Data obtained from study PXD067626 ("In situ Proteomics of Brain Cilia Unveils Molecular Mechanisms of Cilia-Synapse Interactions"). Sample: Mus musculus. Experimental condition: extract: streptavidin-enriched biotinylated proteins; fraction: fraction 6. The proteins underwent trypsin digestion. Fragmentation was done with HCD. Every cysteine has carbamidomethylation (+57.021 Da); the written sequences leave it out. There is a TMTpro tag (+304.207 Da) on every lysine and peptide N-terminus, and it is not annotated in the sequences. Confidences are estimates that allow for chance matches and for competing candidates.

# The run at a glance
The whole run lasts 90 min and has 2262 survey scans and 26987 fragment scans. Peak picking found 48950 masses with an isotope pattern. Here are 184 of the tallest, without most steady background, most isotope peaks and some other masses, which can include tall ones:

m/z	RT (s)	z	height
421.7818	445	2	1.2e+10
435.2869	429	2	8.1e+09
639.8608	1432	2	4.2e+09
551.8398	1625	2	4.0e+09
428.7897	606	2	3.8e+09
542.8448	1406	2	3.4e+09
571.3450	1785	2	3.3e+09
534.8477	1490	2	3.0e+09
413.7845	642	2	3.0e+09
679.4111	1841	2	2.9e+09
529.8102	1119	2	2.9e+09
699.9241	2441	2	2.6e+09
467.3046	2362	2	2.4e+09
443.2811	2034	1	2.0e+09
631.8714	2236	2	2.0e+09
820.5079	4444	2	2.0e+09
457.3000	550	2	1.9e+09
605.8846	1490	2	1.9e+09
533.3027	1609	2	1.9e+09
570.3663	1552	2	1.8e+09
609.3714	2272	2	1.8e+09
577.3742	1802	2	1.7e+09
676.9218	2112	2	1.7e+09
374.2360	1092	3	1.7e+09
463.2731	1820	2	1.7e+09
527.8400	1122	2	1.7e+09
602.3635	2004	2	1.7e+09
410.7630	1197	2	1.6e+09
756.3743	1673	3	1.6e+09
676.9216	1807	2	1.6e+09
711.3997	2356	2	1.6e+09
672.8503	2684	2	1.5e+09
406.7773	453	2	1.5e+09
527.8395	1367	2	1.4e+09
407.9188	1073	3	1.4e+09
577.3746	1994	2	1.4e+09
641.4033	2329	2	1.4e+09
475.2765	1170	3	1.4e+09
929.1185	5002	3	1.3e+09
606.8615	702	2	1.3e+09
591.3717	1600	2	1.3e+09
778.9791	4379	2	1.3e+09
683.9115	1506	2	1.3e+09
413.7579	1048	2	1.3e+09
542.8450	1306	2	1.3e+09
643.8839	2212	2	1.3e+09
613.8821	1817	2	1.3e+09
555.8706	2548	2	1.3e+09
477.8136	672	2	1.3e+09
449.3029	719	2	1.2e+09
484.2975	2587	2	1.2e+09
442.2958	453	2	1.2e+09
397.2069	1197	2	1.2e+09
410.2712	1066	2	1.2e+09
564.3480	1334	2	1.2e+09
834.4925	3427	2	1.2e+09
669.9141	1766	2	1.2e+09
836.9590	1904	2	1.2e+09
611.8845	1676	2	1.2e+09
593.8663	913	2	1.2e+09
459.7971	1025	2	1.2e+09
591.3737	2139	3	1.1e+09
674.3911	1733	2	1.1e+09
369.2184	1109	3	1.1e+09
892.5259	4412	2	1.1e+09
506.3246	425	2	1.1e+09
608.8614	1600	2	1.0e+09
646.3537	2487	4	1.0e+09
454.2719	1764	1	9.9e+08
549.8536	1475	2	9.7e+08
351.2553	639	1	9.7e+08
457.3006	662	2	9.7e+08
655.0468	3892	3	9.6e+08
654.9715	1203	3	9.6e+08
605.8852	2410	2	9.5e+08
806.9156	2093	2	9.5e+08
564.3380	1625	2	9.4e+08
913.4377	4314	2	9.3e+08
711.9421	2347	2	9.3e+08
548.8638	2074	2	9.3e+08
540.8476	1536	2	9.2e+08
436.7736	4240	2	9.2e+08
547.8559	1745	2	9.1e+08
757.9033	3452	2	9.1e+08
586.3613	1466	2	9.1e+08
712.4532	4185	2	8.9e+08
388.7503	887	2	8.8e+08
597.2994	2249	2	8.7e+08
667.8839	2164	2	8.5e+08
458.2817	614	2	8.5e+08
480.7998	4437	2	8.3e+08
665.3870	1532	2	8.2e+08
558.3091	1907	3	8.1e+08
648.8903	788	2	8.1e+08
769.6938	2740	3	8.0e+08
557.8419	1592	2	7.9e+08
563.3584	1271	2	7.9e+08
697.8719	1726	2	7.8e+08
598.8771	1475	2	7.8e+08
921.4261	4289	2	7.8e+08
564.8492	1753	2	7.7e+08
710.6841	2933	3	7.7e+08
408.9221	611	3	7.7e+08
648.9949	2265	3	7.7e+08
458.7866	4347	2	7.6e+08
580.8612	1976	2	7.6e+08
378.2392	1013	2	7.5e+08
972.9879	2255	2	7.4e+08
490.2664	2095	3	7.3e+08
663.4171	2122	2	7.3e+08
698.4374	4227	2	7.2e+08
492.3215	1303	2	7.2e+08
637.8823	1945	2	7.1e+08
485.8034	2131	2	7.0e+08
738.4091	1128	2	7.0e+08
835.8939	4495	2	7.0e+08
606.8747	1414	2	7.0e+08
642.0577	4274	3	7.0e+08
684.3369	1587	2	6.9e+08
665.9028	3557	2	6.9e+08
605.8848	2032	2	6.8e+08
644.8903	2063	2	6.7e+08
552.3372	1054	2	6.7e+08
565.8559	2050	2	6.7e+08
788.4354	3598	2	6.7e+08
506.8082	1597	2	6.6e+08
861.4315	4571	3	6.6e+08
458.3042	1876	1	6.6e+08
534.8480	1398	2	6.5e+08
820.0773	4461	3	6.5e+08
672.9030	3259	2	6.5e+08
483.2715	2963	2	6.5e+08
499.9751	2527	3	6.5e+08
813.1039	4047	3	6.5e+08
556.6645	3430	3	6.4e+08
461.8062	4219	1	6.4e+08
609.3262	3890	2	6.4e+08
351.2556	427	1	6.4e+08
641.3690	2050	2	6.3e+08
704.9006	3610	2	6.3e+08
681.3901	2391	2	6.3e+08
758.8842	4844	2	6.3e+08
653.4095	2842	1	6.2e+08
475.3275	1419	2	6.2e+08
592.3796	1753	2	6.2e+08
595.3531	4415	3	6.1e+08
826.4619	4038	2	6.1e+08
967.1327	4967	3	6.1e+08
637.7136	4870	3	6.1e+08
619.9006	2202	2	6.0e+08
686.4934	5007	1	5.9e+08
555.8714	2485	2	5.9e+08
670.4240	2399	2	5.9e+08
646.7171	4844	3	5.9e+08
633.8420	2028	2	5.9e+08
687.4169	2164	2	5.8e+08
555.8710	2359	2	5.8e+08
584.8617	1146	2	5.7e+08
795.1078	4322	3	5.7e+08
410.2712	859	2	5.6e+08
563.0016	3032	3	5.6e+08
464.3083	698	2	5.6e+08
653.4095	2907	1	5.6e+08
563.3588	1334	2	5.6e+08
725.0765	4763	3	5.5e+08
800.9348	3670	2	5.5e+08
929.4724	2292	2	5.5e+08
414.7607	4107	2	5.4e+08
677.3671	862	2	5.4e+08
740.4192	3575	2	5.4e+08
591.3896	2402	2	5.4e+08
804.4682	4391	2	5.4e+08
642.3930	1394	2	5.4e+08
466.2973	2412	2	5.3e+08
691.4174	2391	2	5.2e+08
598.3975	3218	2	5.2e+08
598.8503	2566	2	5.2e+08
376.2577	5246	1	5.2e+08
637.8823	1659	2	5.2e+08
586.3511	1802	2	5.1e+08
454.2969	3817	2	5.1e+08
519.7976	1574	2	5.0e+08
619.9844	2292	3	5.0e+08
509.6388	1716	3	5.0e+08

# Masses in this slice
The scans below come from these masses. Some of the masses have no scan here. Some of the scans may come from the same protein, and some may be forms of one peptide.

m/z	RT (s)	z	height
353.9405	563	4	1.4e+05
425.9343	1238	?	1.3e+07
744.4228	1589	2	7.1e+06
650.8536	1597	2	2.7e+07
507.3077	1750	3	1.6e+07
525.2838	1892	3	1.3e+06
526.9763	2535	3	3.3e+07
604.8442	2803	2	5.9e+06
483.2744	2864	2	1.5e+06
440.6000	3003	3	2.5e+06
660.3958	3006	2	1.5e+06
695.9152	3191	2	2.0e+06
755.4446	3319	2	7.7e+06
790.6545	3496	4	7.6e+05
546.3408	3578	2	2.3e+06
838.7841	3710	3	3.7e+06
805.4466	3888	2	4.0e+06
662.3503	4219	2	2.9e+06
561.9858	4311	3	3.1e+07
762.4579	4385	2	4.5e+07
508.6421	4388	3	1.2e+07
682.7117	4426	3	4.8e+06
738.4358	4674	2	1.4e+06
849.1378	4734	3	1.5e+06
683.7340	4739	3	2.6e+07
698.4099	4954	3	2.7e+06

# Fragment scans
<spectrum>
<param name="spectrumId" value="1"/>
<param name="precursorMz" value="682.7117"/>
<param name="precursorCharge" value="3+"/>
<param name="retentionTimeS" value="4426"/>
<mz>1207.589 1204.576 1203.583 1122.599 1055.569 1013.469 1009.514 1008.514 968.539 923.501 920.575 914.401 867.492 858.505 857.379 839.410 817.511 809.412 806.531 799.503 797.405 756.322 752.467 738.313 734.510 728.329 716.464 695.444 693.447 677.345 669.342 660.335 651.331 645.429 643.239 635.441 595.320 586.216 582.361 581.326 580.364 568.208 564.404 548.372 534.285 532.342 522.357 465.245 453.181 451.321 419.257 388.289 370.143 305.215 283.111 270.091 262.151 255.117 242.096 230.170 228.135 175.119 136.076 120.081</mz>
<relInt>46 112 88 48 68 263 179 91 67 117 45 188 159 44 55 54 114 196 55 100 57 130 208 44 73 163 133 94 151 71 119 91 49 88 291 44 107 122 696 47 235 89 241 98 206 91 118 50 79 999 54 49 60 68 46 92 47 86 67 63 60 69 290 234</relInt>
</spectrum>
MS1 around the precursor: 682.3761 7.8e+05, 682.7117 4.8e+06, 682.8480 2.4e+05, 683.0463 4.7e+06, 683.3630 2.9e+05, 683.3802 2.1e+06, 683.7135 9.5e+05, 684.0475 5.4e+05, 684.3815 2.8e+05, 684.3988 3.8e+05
Possible sequences: {"CYNDGVINLLEK": "99%"}
Source protein: Clathrin coat assembly protein AP180 (Snap91, Q61548)
Labelled peaks:
136.076 → Y immonium
305.215 → whole tag
451.321 → y(1)
465.245 → b(1)
580.364 → y(2)
693.447 → y(3)
806.531 → y(4)
857.379 → b(4)
914.401 → b(5)
920.575 → y(5)
1013.469 → b(6)

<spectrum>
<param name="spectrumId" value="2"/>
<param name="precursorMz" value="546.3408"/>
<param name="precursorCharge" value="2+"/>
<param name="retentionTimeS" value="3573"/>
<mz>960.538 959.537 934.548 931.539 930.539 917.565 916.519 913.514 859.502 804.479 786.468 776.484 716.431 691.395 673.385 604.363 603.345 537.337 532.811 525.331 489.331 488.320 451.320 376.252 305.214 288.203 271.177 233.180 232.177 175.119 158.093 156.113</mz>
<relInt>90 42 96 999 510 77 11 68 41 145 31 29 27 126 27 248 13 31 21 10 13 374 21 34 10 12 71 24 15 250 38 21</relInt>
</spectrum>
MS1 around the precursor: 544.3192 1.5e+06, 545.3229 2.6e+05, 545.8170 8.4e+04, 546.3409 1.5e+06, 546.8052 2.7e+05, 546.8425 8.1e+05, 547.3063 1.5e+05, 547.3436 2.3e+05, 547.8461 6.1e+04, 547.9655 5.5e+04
Possible sequences: {"ALDSILR": "50%", "ALDSIIR": "50%"}
Mass alone cannot separate the I and L versions.
Source protein: FRY like transcription coactivator (Fryl, F8VQ05) (or a close relative)
Labelled peaks, assuming the first:
158.093 → y(1)-NH3
175.119 → y(1)
271.177 → y(2)-NH3
288.203 → y(2)
305.214 → whole tag
376.252 → b(1)
488.320 → y(4)
489.331 → b(2)
537.337 → prec-H2O^2
603.345 → y(5)
604.363 → b(3)
673.385 → b(4)-H2O
691.395 → b(4)
716.431 → y(6)
776.484 → a(5)
786.468 → b(5)-H2O
804.479 → b(5)
917.565 → b(6)

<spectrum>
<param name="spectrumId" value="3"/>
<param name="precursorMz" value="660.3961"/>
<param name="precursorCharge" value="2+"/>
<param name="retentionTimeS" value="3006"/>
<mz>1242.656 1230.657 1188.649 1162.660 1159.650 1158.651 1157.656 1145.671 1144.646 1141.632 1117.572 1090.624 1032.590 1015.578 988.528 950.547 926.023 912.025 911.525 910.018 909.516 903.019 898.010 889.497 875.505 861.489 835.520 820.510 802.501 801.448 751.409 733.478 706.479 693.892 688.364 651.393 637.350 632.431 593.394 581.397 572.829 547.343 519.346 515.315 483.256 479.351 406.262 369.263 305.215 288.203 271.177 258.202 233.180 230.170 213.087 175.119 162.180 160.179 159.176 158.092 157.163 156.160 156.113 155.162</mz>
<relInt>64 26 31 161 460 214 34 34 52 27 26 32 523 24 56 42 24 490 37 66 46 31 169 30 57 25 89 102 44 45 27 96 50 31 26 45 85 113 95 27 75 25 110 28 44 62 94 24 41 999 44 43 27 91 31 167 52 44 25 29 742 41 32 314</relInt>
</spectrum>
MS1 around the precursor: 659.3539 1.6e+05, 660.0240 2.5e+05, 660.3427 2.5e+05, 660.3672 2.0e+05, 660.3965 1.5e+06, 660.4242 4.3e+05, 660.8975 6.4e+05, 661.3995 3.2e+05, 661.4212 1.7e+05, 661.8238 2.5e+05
Possible sequences: {"TILTSPDLR": "99%"}
Source protein: Aspartate aminotransferase, mitochondrial (Got2, P05202)
Labelled peaks:
158.092 → y(1)-NH3
175.119 → y(1)
271.177 → y(2)-NH3
288.203 → y(2)
305.215 → whole tag
406.262 → b(1)
483.256 → y(4)-NH3
519.346 → b(2)
632.431 → b(3)
651.393 → prec-H2O^2
688.364 → y(6)
733.478 → b(4)
801.448 → y(7)
802.501 → b(5)-H2O
820.510 → b(5)
1032.590 → b(7)
1145.671 → b(8)

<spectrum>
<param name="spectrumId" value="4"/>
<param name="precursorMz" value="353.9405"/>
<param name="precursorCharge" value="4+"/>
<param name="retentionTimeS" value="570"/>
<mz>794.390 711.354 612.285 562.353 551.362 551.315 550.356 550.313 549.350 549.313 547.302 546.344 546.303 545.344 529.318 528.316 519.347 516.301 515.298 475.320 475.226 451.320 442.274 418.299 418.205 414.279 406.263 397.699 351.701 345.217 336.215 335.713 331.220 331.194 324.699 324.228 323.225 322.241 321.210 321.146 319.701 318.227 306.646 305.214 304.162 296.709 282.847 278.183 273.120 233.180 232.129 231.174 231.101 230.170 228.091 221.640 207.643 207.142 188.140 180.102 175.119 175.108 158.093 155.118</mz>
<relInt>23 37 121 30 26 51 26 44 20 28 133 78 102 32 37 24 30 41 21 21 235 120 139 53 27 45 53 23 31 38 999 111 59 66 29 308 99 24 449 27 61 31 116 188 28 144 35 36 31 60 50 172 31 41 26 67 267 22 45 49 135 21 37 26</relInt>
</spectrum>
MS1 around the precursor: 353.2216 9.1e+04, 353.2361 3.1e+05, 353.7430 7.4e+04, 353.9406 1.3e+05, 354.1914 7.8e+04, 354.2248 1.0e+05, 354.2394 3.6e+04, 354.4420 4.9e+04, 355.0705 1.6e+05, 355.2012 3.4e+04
Possible sequences: {"HLM(ox)VHGNER": "99%"}
Source protein: Clathrin coat assembly protein AP180 (Snap91, Q61548)
Labelled peaks:
158.093 → y(1)-NH3
175.119 → y(1)
221.640 → b(1)^2
278.183 → b(2)^2
304.162 → y(2)
305.214 → whole tag
306.646 → y(5)^2
351.701 → b(3)^2
414.279 → a(1)
418.205 → y(3)
442.274 → b(1)
475.226 → y(4)
612.285 → y(5)
711.354 → y(6)
794.390 → y(7)-CH4SO

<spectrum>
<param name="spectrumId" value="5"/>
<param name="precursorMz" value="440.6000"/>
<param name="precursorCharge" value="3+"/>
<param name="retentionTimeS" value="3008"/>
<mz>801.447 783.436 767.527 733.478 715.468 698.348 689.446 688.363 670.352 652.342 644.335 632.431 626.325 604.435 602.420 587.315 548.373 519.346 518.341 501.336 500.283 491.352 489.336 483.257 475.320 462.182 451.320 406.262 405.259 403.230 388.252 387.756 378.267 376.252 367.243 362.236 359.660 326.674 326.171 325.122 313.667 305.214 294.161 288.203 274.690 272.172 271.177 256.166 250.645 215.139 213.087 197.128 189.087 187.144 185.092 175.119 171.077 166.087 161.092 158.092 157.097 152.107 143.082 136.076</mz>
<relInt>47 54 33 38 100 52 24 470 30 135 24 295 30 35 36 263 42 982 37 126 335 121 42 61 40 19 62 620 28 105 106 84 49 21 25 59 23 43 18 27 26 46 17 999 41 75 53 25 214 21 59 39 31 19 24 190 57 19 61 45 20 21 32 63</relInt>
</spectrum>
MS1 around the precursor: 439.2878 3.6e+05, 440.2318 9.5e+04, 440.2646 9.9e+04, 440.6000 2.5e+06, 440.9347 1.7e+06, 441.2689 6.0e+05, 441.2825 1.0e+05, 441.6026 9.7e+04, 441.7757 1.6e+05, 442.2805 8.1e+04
Same neutral mass as scan 3, at another charge and at about the same time. Recurring here: that scan's b(1), b(2), b(3), b(4), y(1), y(2), y(6) and y(7).
Possible sequences: {"TILTSPDLR": "99%"}
Source protein: Aspartate aminotransferase, mitochondrial (Got2, P05202)
Labelled peaks:
157.097 → SP-CO internal
158.092 → y(1)-NH3
161.092 → TS-CO internal
171.077 → TS-H2O internal
175.119 → y(1)
185.092 → SP internal
187.144 → LT-CO internal
189.087 → TS internal
197.128 → LT-H2O internal
213.087 → PD internal
215.139 → LT internal
250.645 → y(4)^2
271.177 → y(2)-NH3
288.203 → y(2)
294.161 → y(5)^2
305.214 → whole tag
326.171 → PDL internal
378.267 → a(1)
403.230 → y(3)
406.262 → b(1)
483.257 → y(4)-NH3
491.352 → a(2)
500.283 → y(4)
501.336 → b(2)-H2O
519.346 → b(2)
587.315 → y(5)
604.435 → a(3)
632.431 → b(3)
670.352 → y(6)-H2O
688.363 → y(6)
715.468 → b(4)-H2O
733.478 → b(4)
783.436 → y(7)-H2O
801.447 → y(7)

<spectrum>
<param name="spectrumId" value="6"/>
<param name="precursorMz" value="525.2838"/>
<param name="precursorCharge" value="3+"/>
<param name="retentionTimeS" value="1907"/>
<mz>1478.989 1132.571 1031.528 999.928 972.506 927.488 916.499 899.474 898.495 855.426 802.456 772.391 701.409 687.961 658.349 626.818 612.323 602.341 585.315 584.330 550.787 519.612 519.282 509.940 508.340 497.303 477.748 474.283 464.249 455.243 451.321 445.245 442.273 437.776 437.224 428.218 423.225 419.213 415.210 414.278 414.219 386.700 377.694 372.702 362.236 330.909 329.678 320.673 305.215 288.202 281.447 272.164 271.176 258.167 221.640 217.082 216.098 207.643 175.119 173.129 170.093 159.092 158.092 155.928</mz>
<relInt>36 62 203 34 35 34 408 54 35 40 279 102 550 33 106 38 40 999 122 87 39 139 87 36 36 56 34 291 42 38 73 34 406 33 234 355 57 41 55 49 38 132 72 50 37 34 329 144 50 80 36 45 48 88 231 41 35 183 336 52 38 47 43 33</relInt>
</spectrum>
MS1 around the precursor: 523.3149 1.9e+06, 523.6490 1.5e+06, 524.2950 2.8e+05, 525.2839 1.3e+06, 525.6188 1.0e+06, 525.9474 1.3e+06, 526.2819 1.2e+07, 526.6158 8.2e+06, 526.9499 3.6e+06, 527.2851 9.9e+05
Possible sequences: {"HTDNTVQWLR": "99%"}
Source protein: Ras GTPase-activating-like protein IQGAP2 (Iqgap2, Q3UQ44)
Labelled peaks:
158.092 → y(1)-NH3
159.092 → W immonium
175.119 → y(1)
216.098 → NT internal
217.082 → TD internal
221.640 → b(1)^2
271.176 → y(2)-NH3
272.164 → b(2)^2
288.202 → y(2)
305.215 → whole tag
320.673 → b(3)-H2O^2
329.678 → b(3)^2
377.694 → b(4)-H2O^2
386.700 → b(4)^2
414.278 → a(1)
428.218 → b(5)-H2O^2
437.224 → b(5)^2
442.273 → b(1)
474.283 → y(3)
477.748 → b(6)-H2O^2
519.282 → prec-H2O^3
519.612 → prec-NH3^3
550.787 → b(7)^2
584.330 → y(4)-H2O
585.315 → y(4)-NH3
602.341 → y(4)
658.349 → b(3)
701.409 → y(5)
772.391 → b(4)
802.456 → y(6)
855.426 → b(5)-H2O
898.495 → y(7)-H2O
899.474 → y(7)-NH3
916.499 → y(7)
972.506 → b(6)
1031.528 → y(8)
1132.571 → y(9)

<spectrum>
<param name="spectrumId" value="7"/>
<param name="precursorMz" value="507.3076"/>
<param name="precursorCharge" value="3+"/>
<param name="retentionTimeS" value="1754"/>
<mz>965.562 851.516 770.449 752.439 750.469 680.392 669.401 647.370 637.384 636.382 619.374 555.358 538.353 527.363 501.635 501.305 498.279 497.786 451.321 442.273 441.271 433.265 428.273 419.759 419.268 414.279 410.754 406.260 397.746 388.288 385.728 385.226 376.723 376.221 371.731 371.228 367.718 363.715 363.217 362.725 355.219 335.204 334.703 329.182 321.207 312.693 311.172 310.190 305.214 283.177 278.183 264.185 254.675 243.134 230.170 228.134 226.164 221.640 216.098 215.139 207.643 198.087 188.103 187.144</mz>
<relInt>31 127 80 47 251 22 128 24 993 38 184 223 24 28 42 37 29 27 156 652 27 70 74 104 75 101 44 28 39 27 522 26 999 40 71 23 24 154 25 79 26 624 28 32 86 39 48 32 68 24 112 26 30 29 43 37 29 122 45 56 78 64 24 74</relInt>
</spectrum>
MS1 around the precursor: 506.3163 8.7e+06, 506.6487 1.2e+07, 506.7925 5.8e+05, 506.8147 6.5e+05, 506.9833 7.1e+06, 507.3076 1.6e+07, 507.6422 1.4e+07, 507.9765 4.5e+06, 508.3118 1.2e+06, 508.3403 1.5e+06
Possible sequences: {"HLNTLEGK": "99%"}
Source protein: Clathrin coat assembly protein AP180 (Snap91, Q61548)
Labelled peaks:
187.144 → TL-CO internal
188.103 → NT-CO internal
198.087 → NT-H2O internal
215.139 → TL internal
216.098 → NT internal
221.640 → b(1)^2
226.164 → y(1)^2
228.134 → LN internal
243.134 → LE internal
254.675 → y(2)^2
278.183 → b(2)^2
305.214 → whole tag
310.190 → y(3)-H2O^2
311.172 → LNT-H2O internal
329.182 → LNT internal
335.204 → b(3)^2
376.723 → b(4)-H2O^2
385.728 → b(4)^2
414.279 → a(1)
433.265 → b(5)-H2O^2
442.273 → b(1)
451.321 → y(1)
497.786 → b(6)-H2O^2
498.279 → b(6)-NH3^2
501.305 → prec-H2O^3
501.635 → prec-NH3^3
527.363 → a(2)
555.358 → b(2)
619.374 → y(3)-H2O
637.384 → y(3)
669.401 → b(3)
750.469 → y(4)
752.439 → b(4)-H2O
770.449 → b(4)
851.516 → y(5)
965.562 → y(6)

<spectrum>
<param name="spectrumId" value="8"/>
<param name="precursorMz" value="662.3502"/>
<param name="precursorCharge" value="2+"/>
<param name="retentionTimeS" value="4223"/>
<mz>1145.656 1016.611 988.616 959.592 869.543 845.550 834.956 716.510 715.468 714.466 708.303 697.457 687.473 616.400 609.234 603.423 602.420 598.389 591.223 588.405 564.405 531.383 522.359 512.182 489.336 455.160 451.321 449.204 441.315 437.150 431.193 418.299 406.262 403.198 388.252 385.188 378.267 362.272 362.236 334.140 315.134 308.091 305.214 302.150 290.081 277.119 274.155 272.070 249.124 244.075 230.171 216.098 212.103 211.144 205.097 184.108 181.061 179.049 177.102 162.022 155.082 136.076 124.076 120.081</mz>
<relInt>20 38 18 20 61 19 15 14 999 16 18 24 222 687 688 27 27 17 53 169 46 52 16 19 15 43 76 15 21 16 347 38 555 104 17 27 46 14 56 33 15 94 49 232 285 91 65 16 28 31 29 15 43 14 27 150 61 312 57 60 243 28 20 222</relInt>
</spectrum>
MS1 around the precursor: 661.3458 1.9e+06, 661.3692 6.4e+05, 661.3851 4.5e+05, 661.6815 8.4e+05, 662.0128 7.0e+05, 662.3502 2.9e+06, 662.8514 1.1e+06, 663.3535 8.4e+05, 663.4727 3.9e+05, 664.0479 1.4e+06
Possible sequences: {"TPLVPGFEC": "99%"}
Source protein: Synaptic vesicle membrane protein VAT-1 homolog-like (Vat1l, Q80TB8)
Labelled peaks:
120.081 → F immonium
155.082 → PG internal
177.102 → GF-CO internal
179.049 → y(1)
205.097 → GF internal
211.144 → PL internal
249.124 → FE-CO internal
277.119 → FE internal
290.081 → y(2)-H2O
302.150 → PGF internal
305.214 → whole tag
308.091 → y(2)
334.140 → GFE internal
378.267 → a(1)
406.262 → b(1)
431.193 → PGFE internal
437.150 → y(3)-H2O
455.160 → y(3)
512.182 → y(4)
588.405 → a(3)
591.223 → y(5)-H2O
598.389 → b(3)-H2O
609.234 → y(5)
616.400 → b(3)
687.473 → a(4)
697.457 → b(4)-H2O
708.303 → y(6)
715.468 → b(4)
869.543 → b(6)
988.616 → a(7)
1016.611 → b(7)
1145.656 → b(8)

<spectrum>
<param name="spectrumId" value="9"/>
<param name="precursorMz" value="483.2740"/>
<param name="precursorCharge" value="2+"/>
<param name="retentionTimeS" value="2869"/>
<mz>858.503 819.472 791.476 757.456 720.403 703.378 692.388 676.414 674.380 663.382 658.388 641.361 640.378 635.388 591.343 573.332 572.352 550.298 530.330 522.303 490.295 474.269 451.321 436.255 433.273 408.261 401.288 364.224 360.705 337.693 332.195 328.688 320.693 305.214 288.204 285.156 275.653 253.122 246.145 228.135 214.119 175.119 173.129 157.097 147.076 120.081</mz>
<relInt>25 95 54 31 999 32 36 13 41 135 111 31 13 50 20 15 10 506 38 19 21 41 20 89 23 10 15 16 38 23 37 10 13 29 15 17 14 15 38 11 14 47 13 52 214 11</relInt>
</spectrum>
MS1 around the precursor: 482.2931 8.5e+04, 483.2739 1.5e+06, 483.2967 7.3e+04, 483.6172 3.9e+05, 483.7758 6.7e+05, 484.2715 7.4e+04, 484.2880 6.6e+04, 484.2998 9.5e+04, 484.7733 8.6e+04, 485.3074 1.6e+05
Possible sequences: {"MNLGVGA": "95%"}
Source protein: Aspartate aminotransferase, mitochondrial (Got2, P05202)
Labelled peaks:
147.076 → y(2)
157.097 → GV internal
214.119 → GVG internal
228.135 → y(3)-H2O
246.145 → y(3)
285.156 → y(4)-H2O
305.214 → whole tag
408.261 → a(1)
436.255 → b(1)
474.269 → prec-H2O^2
522.303 → a(2)
550.298 → b(2)
635.388 → a(3)
663.382 → b(3)
703.378 → b(4)-NH3
720.403 → b(4)
791.476 → a(5)
819.472 → b(5)

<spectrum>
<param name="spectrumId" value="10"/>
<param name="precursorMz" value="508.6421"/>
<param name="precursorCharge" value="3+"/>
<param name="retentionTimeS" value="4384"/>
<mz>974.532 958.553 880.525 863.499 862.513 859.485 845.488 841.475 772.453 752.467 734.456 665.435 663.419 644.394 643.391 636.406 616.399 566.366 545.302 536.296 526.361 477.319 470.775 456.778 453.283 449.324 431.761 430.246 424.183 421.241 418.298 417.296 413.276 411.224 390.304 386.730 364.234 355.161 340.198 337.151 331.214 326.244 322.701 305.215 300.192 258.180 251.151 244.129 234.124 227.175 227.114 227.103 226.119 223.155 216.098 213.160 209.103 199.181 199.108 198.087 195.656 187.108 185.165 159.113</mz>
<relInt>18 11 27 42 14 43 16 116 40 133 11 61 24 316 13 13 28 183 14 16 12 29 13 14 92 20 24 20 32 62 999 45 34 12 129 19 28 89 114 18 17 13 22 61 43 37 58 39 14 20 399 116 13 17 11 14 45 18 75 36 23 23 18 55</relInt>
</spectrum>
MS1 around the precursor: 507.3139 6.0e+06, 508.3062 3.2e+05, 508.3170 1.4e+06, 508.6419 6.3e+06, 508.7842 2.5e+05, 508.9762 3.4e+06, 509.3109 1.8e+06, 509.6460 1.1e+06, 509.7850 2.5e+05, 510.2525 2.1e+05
Possible sequences: {"IPEQSVLLLHA": "99%"}
Source protein: Aspartate aminotransferase, mitochondrial (Got2, P05202)
Labelled peaks:
159.113 → SV-CO internal
185.165 → VL-CO internal
187.108 → SV internal
198.087 → QS-H2O internal
199.108 → PE-CO internal
199.181 → LL-CO internal
209.103 → y(2)-H2O
213.160 → VL internal
216.098 → QS internal
223.155 → LH-CO internal
227.103 → PE internal
227.114 → y(2)
227.175 → LL internal
251.151 → LH internal
300.192 → SVL internal
305.215 → whole tag
326.244 → VLL internal
337.151 → PEQ-H2O internal
340.198 → y(3)
355.161 → PEQ internal
364.234 → LLH internal
390.304 → a(1)
413.276 → SVLL internal
418.298 → b(1)
431.761 → y(8)-H2O^2
453.283 → y(4)
477.319 → LLLH internal
545.302 → y(10)-NH3^2
566.366 → y(5)
616.399 → a(3)
644.394 → b(3)
665.435 → y(6)
734.456 → y(7)-H2O
752.467 → y(7)
772.453 → b(4)
841.475 → b(5)-H2O
859.485 → b(5)
862.513 → y(8)-H2O
863.499 → y(8)-NH3
880.525 → y(8)
958.553 → b(6)

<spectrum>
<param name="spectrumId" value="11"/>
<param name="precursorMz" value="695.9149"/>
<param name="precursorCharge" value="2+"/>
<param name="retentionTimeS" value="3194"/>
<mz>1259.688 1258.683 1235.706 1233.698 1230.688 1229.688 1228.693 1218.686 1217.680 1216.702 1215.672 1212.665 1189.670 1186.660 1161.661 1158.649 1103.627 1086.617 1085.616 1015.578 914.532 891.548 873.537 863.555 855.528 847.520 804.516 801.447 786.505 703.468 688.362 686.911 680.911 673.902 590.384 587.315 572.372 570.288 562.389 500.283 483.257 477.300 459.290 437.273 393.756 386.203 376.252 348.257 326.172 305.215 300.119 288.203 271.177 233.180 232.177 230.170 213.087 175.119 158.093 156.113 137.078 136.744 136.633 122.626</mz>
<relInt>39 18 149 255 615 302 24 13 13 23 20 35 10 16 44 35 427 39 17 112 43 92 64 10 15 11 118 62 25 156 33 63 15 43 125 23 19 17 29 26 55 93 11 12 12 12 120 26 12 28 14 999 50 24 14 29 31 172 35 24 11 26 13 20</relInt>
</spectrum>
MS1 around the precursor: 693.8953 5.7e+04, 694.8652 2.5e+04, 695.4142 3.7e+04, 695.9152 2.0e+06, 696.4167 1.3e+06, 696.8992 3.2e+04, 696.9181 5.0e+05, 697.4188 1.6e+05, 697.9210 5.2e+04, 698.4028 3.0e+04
Relative to scan 5, the neutral mass is about 71.04 Da heavier. Recurring here: that scan's y(1), y(2), y(4), y(5), y(6) and y(7). Moved by the same mass: that scan's b(1) to 477.300 (b(2) here), b(2) to 590.384 (b(3) here), b(3) to 703.468 (b(4) here), b(4) to 804.516 (b(5) here).
Possible sequences: {"ATILTSPDLR": "99%"}
Source protein: Aspartate aminotransferase, mitochondrial (Got2, P05202)
Labelled peaks:
158.093 → y(1)-NH3
175.119 → y(1)
213.087 → PD internal
271.177 → y(2)-NH3
288.203 → y(2)
300.119 → SPD internal
305.215 → whole tag
326.172 → PDL internal
348.257 → a(1)
376.252 → b(1)
386.203 → y(3)-NH3
459.290 → b(2)-H2O
477.300 → b(2)
483.257 → y(4)-NH3
500.283 → y(4)
562.389 → a(3)
570.288 → y(5)-NH3
572.372 → b(3)-H2O
587.315 → y(5)
590.384 → b(3)
686.911 → prec-H2O^2
688.362 → y(6)
703.468 → b(4)
786.505 → b(5)-H2O
801.447 → y(7)
804.516 → b(5)
863.555 → a(6)
873.537 → b(6)-H2O
891.548 → b(6)
914.532 → y(8)
1015.578 → y(9)
1085.616 → b(8)-H2O
1103.627 → b(8)
1216.702 → b(9)

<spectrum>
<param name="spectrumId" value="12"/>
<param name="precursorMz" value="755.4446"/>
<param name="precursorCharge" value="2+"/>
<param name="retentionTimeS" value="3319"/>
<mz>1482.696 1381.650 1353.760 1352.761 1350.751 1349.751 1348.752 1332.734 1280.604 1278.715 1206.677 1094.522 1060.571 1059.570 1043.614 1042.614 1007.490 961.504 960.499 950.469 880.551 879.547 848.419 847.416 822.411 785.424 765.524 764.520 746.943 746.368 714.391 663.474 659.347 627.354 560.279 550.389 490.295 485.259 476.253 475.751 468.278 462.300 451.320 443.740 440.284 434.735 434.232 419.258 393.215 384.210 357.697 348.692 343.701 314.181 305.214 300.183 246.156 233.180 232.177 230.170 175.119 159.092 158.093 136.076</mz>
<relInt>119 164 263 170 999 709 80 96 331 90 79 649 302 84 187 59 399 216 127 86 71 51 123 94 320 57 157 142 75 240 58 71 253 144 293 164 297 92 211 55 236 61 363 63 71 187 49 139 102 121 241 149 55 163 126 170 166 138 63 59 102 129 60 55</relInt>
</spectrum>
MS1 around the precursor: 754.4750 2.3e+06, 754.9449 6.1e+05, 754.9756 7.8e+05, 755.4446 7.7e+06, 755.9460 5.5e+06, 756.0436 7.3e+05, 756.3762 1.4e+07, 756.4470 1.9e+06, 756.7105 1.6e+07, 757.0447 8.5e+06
Possible sequences: {"YYDTLVK": "99%"}
Source protein: Ras GTPase-activating-like protein IQGAP2 (Iqgap2, Q3UQ44)
Labelled peaks:
136.076 → Y immonium
305.214 → whole tag
451.320 → y(1)
468.278 → b(1)
550.389 → y(2)
663.474 → y(3)
746.368 → b(3)
764.520 → y(4)
847.416 → b(4)
879.547 → y(5)
960.499 → b(5)
1042.614 → y(6)
1059.570 → b(6)
Another precursor seems to contribute: NAHSATTWSGQYVGGAEAR, 3+, precursor 756.38. Ions: y(1) 175.119, y(2) 246.156, b(2) 490.295, y(6) 560.279, b(3) 627.354, y(7) 659.347, b(4) 714.391, b(5) 785.424, y(8) 822.411, y(9) 950.469, y(10) 1007.490, y(11) 1094.522, y(12) 1280.604, y(13) 1381.650, y(14) 1482.696

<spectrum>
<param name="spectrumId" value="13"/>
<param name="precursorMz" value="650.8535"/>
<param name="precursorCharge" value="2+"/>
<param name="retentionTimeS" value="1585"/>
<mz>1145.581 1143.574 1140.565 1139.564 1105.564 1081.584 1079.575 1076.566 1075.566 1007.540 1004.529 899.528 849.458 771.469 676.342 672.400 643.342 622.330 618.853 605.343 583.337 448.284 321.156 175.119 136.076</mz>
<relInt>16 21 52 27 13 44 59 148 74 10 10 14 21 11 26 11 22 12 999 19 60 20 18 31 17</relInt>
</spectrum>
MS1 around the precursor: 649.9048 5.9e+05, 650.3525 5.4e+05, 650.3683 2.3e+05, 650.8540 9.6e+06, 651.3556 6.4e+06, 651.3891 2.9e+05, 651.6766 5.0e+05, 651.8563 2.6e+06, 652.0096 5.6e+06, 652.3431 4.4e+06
Possible sequences: {"M(ox)NLGVGAYR": "90%"}
Source protein: Aspartate aminotransferase, mitochondrial (Got2, P05202)
Labelled peaks:
136.076 → Y immonium
175.119 → y(1)
321.156 → y(2)-NH3
618.853 → prec-CH4SO^2
622.330 → y(6)
672.400 → b(4)-CH4SO
771.469 → b(5)-CH4SO
849.458 → y(8)
899.528 → b(7)-CH4SO

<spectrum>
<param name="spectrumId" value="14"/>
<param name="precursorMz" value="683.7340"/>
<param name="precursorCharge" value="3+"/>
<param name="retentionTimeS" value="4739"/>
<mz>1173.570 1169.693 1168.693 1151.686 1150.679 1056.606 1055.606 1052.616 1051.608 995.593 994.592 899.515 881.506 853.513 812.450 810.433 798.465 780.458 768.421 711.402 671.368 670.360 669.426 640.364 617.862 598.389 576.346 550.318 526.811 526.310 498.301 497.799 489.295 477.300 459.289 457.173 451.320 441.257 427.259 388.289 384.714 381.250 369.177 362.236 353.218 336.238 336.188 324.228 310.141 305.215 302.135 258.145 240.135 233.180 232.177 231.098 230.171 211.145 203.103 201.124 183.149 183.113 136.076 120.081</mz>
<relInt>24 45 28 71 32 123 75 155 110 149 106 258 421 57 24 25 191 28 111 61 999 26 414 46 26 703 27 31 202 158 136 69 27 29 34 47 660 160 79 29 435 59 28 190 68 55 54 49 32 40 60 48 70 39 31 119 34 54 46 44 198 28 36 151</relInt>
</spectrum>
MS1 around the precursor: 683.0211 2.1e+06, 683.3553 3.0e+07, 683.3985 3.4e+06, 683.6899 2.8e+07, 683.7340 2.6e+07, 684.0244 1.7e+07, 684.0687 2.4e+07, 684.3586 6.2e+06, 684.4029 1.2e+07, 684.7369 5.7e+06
Possible sequences: {"GPPDPILGVTEAFK": "99%"}
Source protein: Aspartate aminotransferase, mitochondrial (Got2, P05202)
Labelled peaks:
120.081 → F immonium
183.113 → VT-H2O internal
183.149 → PI-CO internal
201.124 → VT internal
203.103 → TE-CO internal
211.145 → PI internal
231.098 → TE internal
240.135 → GVT-H2O internal
258.145 → GVT internal
302.135 → TEA internal
305.215 → whole tag
310.141 → PPD internal
324.228 → PIL internal
362.236 → b(1)
381.250 → PILG internal
441.257 → y(5)-H2O^2
451.320 → y(1)
459.289 → b(2)
598.389 → y(2)
669.426 → y(3)
671.368 → b(4)
768.421 → b(5)
780.458 → y(4)-H2O
798.465 → y(4)
853.513 → a(6)
881.506 → b(6)
899.515 → y(5)
994.592 → b(7)
1051.608 → b(8)
1055.606 → y(7)
1150.679 → b(9)
1168.693 → y(8)

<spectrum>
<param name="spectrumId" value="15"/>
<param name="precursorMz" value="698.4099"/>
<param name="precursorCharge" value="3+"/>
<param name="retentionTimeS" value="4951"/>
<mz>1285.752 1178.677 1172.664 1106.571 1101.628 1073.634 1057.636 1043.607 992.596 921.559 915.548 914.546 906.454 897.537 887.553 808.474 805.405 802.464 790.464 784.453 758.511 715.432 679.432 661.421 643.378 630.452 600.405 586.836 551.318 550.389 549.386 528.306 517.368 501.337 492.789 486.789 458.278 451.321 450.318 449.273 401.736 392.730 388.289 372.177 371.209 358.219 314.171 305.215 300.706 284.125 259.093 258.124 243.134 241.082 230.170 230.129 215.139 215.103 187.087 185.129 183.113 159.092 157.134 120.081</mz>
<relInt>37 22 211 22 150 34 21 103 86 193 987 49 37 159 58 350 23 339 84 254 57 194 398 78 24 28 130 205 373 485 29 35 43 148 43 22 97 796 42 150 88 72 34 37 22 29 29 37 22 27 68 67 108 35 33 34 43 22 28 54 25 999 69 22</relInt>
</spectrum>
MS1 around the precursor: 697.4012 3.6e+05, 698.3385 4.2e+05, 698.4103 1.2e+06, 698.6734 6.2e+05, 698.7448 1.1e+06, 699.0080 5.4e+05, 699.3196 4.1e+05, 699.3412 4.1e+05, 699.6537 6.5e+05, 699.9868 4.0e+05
Possible sequences: {"PVVDSLWALEEVK": "99%"}
Source protein: Synaptic vesicle membrane protein VAT-1 homolog-like (Vat1l, Q80TB8)
Labelled peaks:
157.134 → AL-CO internal
159.092 → W immonium
185.129 → AL internal
215.103 → VD internal
215.139 → LE-CO internal
230.129 → WA-CO internal
241.082 → EE-H2O internal
243.134 → LE internal
258.124 → WA internal
259.093 → EE internal
305.215 → whole tag
314.171 → VVD internal
371.209 → LWA internal
372.177 → LEE internal
451.321 → y(1)
501.337 → b(2)
550.389 → y(2)
600.405 → b(3)
661.421 → y(3)-H2O
679.432 → y(3)
715.432 → b(4)
784.453 → b(5)-H2O
790.464 → y(4)-H2O
802.464 → b(5)
808.474 → y(4)
887.553 → a(6)
897.537 → b(6)-H2O
915.548 → b(6)
921.559 → y(5)
992.596 → y(6)
1073.634 → a(7)
1101.628 → b(7)
1172.664 → b(8)
1178.677 → y(7)
1285.752 → b(9)

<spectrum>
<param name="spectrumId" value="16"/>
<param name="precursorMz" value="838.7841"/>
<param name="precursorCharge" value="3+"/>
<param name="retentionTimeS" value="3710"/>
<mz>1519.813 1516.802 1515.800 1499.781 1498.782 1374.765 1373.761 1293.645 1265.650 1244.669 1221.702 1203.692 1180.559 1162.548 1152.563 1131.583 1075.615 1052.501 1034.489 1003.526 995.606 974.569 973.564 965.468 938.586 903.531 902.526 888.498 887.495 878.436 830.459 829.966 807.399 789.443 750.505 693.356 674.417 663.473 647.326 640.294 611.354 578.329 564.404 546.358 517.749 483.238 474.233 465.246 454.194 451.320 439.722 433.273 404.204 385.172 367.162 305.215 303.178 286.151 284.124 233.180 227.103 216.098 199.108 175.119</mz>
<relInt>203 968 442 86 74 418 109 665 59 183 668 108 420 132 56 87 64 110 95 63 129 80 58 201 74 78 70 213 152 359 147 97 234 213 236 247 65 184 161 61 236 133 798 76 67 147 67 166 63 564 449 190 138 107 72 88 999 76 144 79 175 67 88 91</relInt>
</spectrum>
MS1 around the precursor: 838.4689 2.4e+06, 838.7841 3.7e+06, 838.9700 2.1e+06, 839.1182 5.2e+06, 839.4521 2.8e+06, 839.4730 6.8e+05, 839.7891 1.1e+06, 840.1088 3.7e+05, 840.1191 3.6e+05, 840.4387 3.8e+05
Possible sequences: {"CLDNASSQLPEGTSSVLK": "99%"}
Source protein: FRY like transcription coactivator (Fryl, F8VQ05)
Labelled peaks:
199.108 → PE-CO internal
216.098 → SQ internal
227.103 → PE internal
284.124 → PEG internal
305.215 → whole tag
385.172 → PEGT internal
451.320 → y(1)
465.246 → b(1)
564.404 → y(2)
578.329 → b(2)
611.354 → y(9)^2
663.473 → y(3)
693.356 → b(3)
750.505 → y(4)
807.399 → b(4)
878.436 → b(5)
938.586 → y(6)
965.468 → b(6)
995.606 → y(7)
1034.489 → b(7)-H2O
1052.501 → b(7)
1152.563 → a(8)
1162.548 → b(8)-H2O
1180.559 → b(8)
1203.692 → y(9)-H2O
1221.702 → y(9)
1265.650 → a(9)
1293.645 → b(9)

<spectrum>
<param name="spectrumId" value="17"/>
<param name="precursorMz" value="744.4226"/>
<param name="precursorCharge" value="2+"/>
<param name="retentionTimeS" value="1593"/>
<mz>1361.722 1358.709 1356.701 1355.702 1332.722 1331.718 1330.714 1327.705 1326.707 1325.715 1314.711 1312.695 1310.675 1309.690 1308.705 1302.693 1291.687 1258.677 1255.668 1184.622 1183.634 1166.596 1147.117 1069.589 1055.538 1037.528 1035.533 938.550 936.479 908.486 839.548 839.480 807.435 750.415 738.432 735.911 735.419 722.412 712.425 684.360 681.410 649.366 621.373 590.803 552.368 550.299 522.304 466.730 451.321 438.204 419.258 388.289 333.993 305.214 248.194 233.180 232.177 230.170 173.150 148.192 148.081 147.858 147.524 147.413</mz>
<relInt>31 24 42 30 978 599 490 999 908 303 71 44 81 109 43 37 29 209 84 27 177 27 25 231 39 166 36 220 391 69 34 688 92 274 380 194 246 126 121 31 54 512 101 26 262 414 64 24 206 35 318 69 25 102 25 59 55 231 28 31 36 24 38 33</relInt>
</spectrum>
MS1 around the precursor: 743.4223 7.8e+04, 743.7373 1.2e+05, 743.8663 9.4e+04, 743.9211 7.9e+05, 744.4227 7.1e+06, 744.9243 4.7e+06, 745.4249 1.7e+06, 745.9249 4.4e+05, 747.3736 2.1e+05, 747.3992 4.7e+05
Possible sequences: {"NMVTGETK": "99%"}
Source protein: Synaptic vesicle membrane protein VAT-1 homolog-like (Vat1l, Q80TB8)
Labelled peaks:
305.214 → whole tag
419.258 → b(1)
451.321 → y(1)
522.304 → a(2)
550.299 → b(2)
552.368 → y(2)
621.373 → a(3)
649.366 → b(3)
681.410 → y(3)
735.419 → prec-H2O^2
735.911 → prec-NH3^2
738.432 → y(4)
750.415 → b(4)
807.435 → b(5)
839.480 → y(5)
908.486 → a(6)
936.479 → b(6)
938.550 → y(6)
1037.528 → b(7)
1069.589 → y(7)

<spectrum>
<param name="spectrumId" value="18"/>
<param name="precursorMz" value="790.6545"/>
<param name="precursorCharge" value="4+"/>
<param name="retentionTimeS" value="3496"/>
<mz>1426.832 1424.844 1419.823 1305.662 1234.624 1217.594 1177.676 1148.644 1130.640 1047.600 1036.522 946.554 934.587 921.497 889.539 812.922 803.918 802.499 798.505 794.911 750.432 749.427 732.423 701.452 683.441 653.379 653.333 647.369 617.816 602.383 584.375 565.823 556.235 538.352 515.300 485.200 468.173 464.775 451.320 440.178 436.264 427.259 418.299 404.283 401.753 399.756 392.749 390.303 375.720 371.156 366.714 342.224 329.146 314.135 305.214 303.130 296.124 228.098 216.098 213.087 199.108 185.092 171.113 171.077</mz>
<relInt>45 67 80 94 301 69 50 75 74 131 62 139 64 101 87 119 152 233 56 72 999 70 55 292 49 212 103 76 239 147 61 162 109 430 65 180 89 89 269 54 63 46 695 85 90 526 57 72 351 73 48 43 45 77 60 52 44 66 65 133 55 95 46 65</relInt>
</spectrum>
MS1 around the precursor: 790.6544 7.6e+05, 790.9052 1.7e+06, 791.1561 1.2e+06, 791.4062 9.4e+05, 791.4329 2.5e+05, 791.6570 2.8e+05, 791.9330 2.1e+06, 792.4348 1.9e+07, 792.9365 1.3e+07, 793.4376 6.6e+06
Possible sequences: {"IPSVTSGTTSSSNTMVAPTDGNPDSK": "99%"}
Source protein: FRY like transcription coactivator (Fryl, F8VQ05)
Labelled peaks:
171.113 → VA internal
185.092 → PS internal
199.108 → PT internal
213.087 → PD internal
216.098 → NT internal
296.124 → PTD-H2O internal
303.130 → SNT internal
305.214 → whole tag
314.135 → PTD internal
366.714 → y(4)-H2O^2
371.156 → PTDG internal
375.720 → y(4)^2
390.303 → a(1)
418.299 → b(1)
451.320 → y(1)
485.200 → PTDGN internal
538.352 → y(2)
584.375 → b(3)-H2O
602.383 → b(3)
617.816 → y(9)^2
653.333 → y(10)^2
653.379 → y(3)
683.441 → b(4)-H2O
701.452 → b(4)
732.423 → y(4)-H2O
750.432 → y(4)
802.499 → b(5)
889.539 → b(6)
921.497 → y(6)
946.554 → b(7)
1036.522 → y(7)
1047.600 → b(8)
1130.640 → b(9)-H2O
1148.644 → b(9)
1217.594 → y(9)-NH3
1234.624 → y(9)
1305.662 → y(10)

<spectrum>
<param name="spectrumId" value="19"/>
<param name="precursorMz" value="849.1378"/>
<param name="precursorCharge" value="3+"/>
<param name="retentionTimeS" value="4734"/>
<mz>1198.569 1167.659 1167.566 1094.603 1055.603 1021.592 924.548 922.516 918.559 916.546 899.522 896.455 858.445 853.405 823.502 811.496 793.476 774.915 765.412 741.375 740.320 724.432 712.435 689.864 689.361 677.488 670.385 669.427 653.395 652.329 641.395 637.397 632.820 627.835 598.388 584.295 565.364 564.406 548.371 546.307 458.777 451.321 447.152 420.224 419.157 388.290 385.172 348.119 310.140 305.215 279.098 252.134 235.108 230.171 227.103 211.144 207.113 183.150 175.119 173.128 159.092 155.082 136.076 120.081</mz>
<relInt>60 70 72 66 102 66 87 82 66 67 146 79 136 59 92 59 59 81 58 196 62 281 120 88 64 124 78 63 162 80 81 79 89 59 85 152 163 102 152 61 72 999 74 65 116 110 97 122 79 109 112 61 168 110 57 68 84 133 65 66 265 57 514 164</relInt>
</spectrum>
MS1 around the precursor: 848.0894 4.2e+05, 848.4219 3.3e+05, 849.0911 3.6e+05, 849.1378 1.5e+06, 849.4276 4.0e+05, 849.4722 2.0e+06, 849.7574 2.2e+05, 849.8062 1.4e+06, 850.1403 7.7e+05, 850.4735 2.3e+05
Relative to scan 14, the neutral mass is about 496.21 Da heavier. The peaks in common include that scan's y(1), y(2), y(3), y(5) and y(7). Moved by the same mass: that scan's b(1) to 858.445 (b(5) here), b(4) to 1167.566 (b(8) here).
Possible sequences: {"HVEMGPPDPILGVTEAFK": "99%"}
Source protein: Aspartate aminotransferase, mitochondrial (Got2, P05202)
Labelled peaks:
120.081 → F immonium
252.134 → GPP internal
305.215 → whole tag
310.140 → PPD internal
451.321 → y(1)
584.295 → b(8)^2
598.388 → y(2)
632.820 → b(9)^2
641.395 → y(9)^2
669.427 → y(3)
670.385 → b(3)
689.361 → b(10)^2
689.864 → b(10)^2 M+1
765.412 → b(12)-H2O^2
858.445 → b(5)
899.522 → y(5)
1055.603 → y(7)
1167.566 → b(8)

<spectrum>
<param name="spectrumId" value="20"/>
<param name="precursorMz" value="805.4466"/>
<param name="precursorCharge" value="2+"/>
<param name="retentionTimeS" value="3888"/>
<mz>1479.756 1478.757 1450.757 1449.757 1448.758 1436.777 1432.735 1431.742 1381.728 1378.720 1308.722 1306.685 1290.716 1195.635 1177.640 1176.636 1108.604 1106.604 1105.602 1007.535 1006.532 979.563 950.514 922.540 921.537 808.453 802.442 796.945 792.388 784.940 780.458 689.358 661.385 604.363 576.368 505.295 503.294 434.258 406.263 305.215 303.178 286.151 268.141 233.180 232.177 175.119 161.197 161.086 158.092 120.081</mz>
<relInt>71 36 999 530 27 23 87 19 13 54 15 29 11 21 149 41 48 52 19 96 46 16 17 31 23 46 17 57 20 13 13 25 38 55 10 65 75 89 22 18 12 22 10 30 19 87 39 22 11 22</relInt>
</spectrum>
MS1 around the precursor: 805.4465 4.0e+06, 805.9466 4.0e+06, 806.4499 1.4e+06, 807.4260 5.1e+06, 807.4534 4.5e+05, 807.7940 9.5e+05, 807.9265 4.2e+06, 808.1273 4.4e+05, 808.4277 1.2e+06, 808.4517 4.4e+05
Possible sequences: {"EAVGFLGESLQR": "99%"}
Source protein: FRY like transcription coactivator (Fryl, F8VQ05)
Labelled peaks:
120.081 → F immonium
158.092 → y(1)-NH3
175.119 → y(1)
286.151 → y(2)-NH3
303.178 → y(2)
305.215 → whole tag
406.263 → a(1)
434.258 → b(1)
503.294 → y(4)
505.295 → b(2)
576.368 → a(3)
604.363 → b(3)
661.385 → b(4)
689.358 → y(6)
780.458 → a(5)
802.442 → y(7)
808.453 → b(5)
921.537 → b(6)
1006.532 → y(9)
1105.602 → y(10)
1176.636 → y(11)

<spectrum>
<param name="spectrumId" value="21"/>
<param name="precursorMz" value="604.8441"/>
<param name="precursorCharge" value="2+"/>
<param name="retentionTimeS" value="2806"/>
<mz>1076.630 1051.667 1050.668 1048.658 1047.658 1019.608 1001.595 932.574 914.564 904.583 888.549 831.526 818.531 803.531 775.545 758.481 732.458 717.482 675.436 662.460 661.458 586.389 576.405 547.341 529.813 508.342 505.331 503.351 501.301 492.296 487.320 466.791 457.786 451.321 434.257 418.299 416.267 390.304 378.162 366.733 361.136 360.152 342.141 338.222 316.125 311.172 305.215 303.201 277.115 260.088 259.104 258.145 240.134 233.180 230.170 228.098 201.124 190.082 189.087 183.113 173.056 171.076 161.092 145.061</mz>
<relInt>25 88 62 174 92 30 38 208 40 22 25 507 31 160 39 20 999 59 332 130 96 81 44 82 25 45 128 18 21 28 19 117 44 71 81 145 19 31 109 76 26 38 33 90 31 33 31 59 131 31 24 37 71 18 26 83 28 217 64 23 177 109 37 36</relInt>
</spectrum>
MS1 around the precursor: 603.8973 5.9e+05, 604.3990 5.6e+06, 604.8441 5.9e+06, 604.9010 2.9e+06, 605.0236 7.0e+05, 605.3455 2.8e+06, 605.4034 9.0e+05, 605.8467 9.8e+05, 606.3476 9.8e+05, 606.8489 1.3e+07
Possible sequences: {"ISVAGVTSGN": "99%"}
Source protein: Aspartate aminotransferase, mitochondrial (Got2, P05202)
Labelled peaks:
145.061 → SG internal
161.092 → TS-CO internal
171.076 → TS-H2O internal
173.056 → y(2)-NH3
183.113 → VT-H2O internal
189.087 → TS internal
190.082 → y(2)
201.124 → VT internal
240.134 → SVA-H2O internal
258.145 → SVA internal
259.104 → y(3)-H2O
260.088 → y(3)-NH3
277.115 → y(3)
305.215 → whole tag
360.152 → y(4)-H2O
361.136 → y(4)-NH3
378.162 → y(4)
390.304 → a(1)
418.299 → b(1)
487.320 → b(2)-H2O
505.331 → b(2)
576.405 → a(3)
586.389 → b(3)-H2O
675.436 → b(4)
732.458 → b(5)
803.531 → a(6)
831.526 → b(6)
904.583 → a(7)
914.564 → b(7)-H2O
932.574 → b(7)
1001.595 → b(8)-H2O
1019.608 → b(8)
1076.630 → b(9)

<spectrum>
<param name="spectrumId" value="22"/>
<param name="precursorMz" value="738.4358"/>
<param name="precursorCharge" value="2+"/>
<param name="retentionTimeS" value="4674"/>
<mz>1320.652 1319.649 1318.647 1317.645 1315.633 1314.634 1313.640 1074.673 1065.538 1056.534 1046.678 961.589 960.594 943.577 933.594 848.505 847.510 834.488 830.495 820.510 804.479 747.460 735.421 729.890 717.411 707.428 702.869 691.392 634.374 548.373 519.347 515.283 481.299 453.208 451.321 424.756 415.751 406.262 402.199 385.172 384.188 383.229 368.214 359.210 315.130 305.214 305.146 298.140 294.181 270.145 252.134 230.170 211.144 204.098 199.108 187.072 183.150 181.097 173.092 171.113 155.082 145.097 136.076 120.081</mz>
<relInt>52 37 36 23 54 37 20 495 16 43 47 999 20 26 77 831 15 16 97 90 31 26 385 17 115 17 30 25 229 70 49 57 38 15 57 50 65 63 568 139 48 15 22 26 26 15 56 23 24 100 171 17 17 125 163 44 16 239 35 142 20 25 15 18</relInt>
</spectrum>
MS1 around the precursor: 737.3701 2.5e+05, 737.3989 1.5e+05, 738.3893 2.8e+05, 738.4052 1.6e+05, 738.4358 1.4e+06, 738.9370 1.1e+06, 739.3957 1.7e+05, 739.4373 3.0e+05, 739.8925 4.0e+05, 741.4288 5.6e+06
Possible sequences: {"TLDTLLLPTAN": "99%"}
Source protein: Ras GTPase-activating-like protein IQGAP2 (Iqgap2, Q3UQ44)
Labelled peaks:
145.097 → TA-CO internal
155.082 → TA-H2O internal
171.113 → PT-CO internal
173.092 → TA internal
181.097 → PT-H2O internal
183.150 → LP-CO internal
187.072 → y(2)-NH3
199.108 → PT internal
204.098 → y(2)
211.144 → LP internal
252.134 → PTA-H2O internal
270.145 → PTA internal
305.146 → y(3)
305.214 → whole tag
383.229 → LPTA internal
384.188 → y(4)-H2O
385.172 → y(4)-NH3
402.199 → y(4)
406.262 → b(1)
515.283 → y(5)
519.347 → b(2)
634.374 → b(3)
707.428 → a(4)
717.411 → b(4)-H2O
735.421 → b(4)
820.510 → a(5)
830.495 → b(5)-H2O
848.505 → b(5)
933.594 → a(6)
943.577 → b(6)-H2O
961.589 → b(6)
1046.678 → a(7)
1074.673 → b(7)

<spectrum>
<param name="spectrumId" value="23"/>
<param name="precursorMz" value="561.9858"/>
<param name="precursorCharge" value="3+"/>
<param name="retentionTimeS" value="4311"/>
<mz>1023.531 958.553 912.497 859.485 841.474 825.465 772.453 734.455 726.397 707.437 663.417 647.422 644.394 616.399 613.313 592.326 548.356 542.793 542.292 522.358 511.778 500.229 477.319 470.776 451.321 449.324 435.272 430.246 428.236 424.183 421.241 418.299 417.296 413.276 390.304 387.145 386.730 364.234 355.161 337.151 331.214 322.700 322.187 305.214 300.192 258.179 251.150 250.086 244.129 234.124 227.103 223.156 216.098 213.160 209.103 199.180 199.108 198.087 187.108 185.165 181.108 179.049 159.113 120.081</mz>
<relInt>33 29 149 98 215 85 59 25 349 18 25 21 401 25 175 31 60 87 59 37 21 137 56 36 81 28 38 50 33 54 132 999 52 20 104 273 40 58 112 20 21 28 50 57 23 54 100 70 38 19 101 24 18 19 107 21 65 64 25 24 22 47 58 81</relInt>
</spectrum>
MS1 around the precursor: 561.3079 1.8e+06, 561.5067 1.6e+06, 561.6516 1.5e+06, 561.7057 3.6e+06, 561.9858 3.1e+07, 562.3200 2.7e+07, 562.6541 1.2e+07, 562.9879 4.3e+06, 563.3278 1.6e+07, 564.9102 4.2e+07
Compared with scan 10, the neutral mass is about 160.03 Da heavier. The peaks in common include scan 10's b(1), b(3), b(4), b(5) and b(6). Shifted by that mass: that scan's y(2) to 387.145 (y(3) here), y(3) to 500.229 (y(4) here), y(4) to 613.313 (y(5) here), y(5) to 726.397 (y(6) here), y(6) to 825.465 (y(7) here).
Possible sequences: {"IPEQSVLLLHAC": "99%"}
Source protein: Aspartate aminotransferase, mitochondrial (Got2, P05202)
Labelled peaks:
159.113 → SV-CO internal
179.049 → y(1)
181.108 → HA-CO internal
185.165 → VL-CO internal
187.108 → SV internal
198.087 → QS-H2O internal
199.108 → PE-CO internal
209.103 → HA internal
213.160 → VL internal
216.098 → QS internal
223.156 → LH-CO internal
227.103 → PE internal
250.086 → y(2)
251.150 → LH internal
300.192 → SVL internal
305.214 → whole tag
322.187 → LHA internal
337.151 → PEQ-H2O internal
355.161 → PEQ internal
364.234 → LLH internal
387.145 → y(3)
390.304 → a(1)
413.276 → SVLL internal
418.299 → b(1)
435.272 → LLHA internal
477.319 → LLLH internal
500.229 → y(4)
511.778 → y(9)-H2O^2
613.313 → y(5)
616.399 → a(3)
644.394 → b(3)
726.397 → y(6)
772.453 → b(4)
825.465 → y(7)
841.474 → b(5)-H2O
859.485 → b(5)
912.497 → y(8)
958.553 → b(6)
1023.531 → y(9)-NH3

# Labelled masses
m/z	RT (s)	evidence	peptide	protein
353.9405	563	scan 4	HLM(ox)VHGNER	Snap91
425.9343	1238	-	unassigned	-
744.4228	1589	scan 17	NMVTGETK	Vat1l
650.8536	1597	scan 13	M(ox)NLGVGAYR	Got2
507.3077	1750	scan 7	HLNTLEGK	Snap91
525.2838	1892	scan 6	HTDNTVQWLR	Iqgap2
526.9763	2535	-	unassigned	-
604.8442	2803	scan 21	ISVAGVTSGN	Got2
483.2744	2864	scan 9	MNLGVGA	Got2
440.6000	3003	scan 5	TILTSPDLR	Got2
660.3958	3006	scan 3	TILTSPDLR	Got2
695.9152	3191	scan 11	ATILTSPDLR	Got2
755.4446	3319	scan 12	YYDTLVK	Iqgap2
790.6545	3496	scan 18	IPSVTSGTTSSSNTMVAPTDGNPDSK	Fryl
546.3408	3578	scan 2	ALDSILR (I or L uncertain)	Fryl (or a close relative)
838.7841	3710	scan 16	CLDNASSQLPEGTSSVLK	Fryl
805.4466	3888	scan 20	EAVGFLGESLQR	Fryl
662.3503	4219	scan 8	TPLVPGFEC	Vat1l
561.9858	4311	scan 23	IPEQSVLLLHAC	Got2
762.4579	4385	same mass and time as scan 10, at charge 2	IPEQSVLLLHA	Got2
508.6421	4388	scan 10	IPEQSVLLLHA	Got2
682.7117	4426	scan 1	CYNDGVINLLEK	Snap91
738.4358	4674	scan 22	TLDTLLLPTAN	Iqgap2
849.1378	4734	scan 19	HVEMGPPDPILGVTEAFK	Got2
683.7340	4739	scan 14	GPPDPILGVTEAFK	Got2
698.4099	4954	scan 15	PVVDSLWALEEVK	Vat1l

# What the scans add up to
- Scans 1, 4 and 7: 3 peptides of Clathrin coat assembly protein AP180 (Snap91, Q61548). These scans cover residues 84-92, 210-221 and 281-288 of its 901 residues.
- Scans 2, 16, 18 and 20: 4 peptides of FRY like transcription coactivator (Fryl, F8VQ05). These scans cover residues 514-520, 1474-1499, 2553-2570 and 2727-2738 of its 3007 residues. 1 of the peptides could also come from a close relative.
- Scans 3, 5, 9, 10, 11, 13, 14, 19, 21 and 23: 9 peptides of Aspartate aminotransferase, mitochondrial (Got2, P05202). These scans cover residues 35-52, 60-68, 201-212, 328-337 and 408-417 of its 430 residues.
- Scans 6, 12 and 22: 3 peptides of Ras GTPase-activating-like protein IQGAP2 (Iqgap2, Q3UQ44). These scans cover residues 109-118, 472-482 and 579-585 of its 1575 residues.
- Scans 8, 15 and 17: 3 peptides of Synaptic vesicle membrane protein VAT-1 homolog-like (Vat1l, Q80TB8). These scans cover residues 96-104, 277-284 and 347-359 of its 417 residues.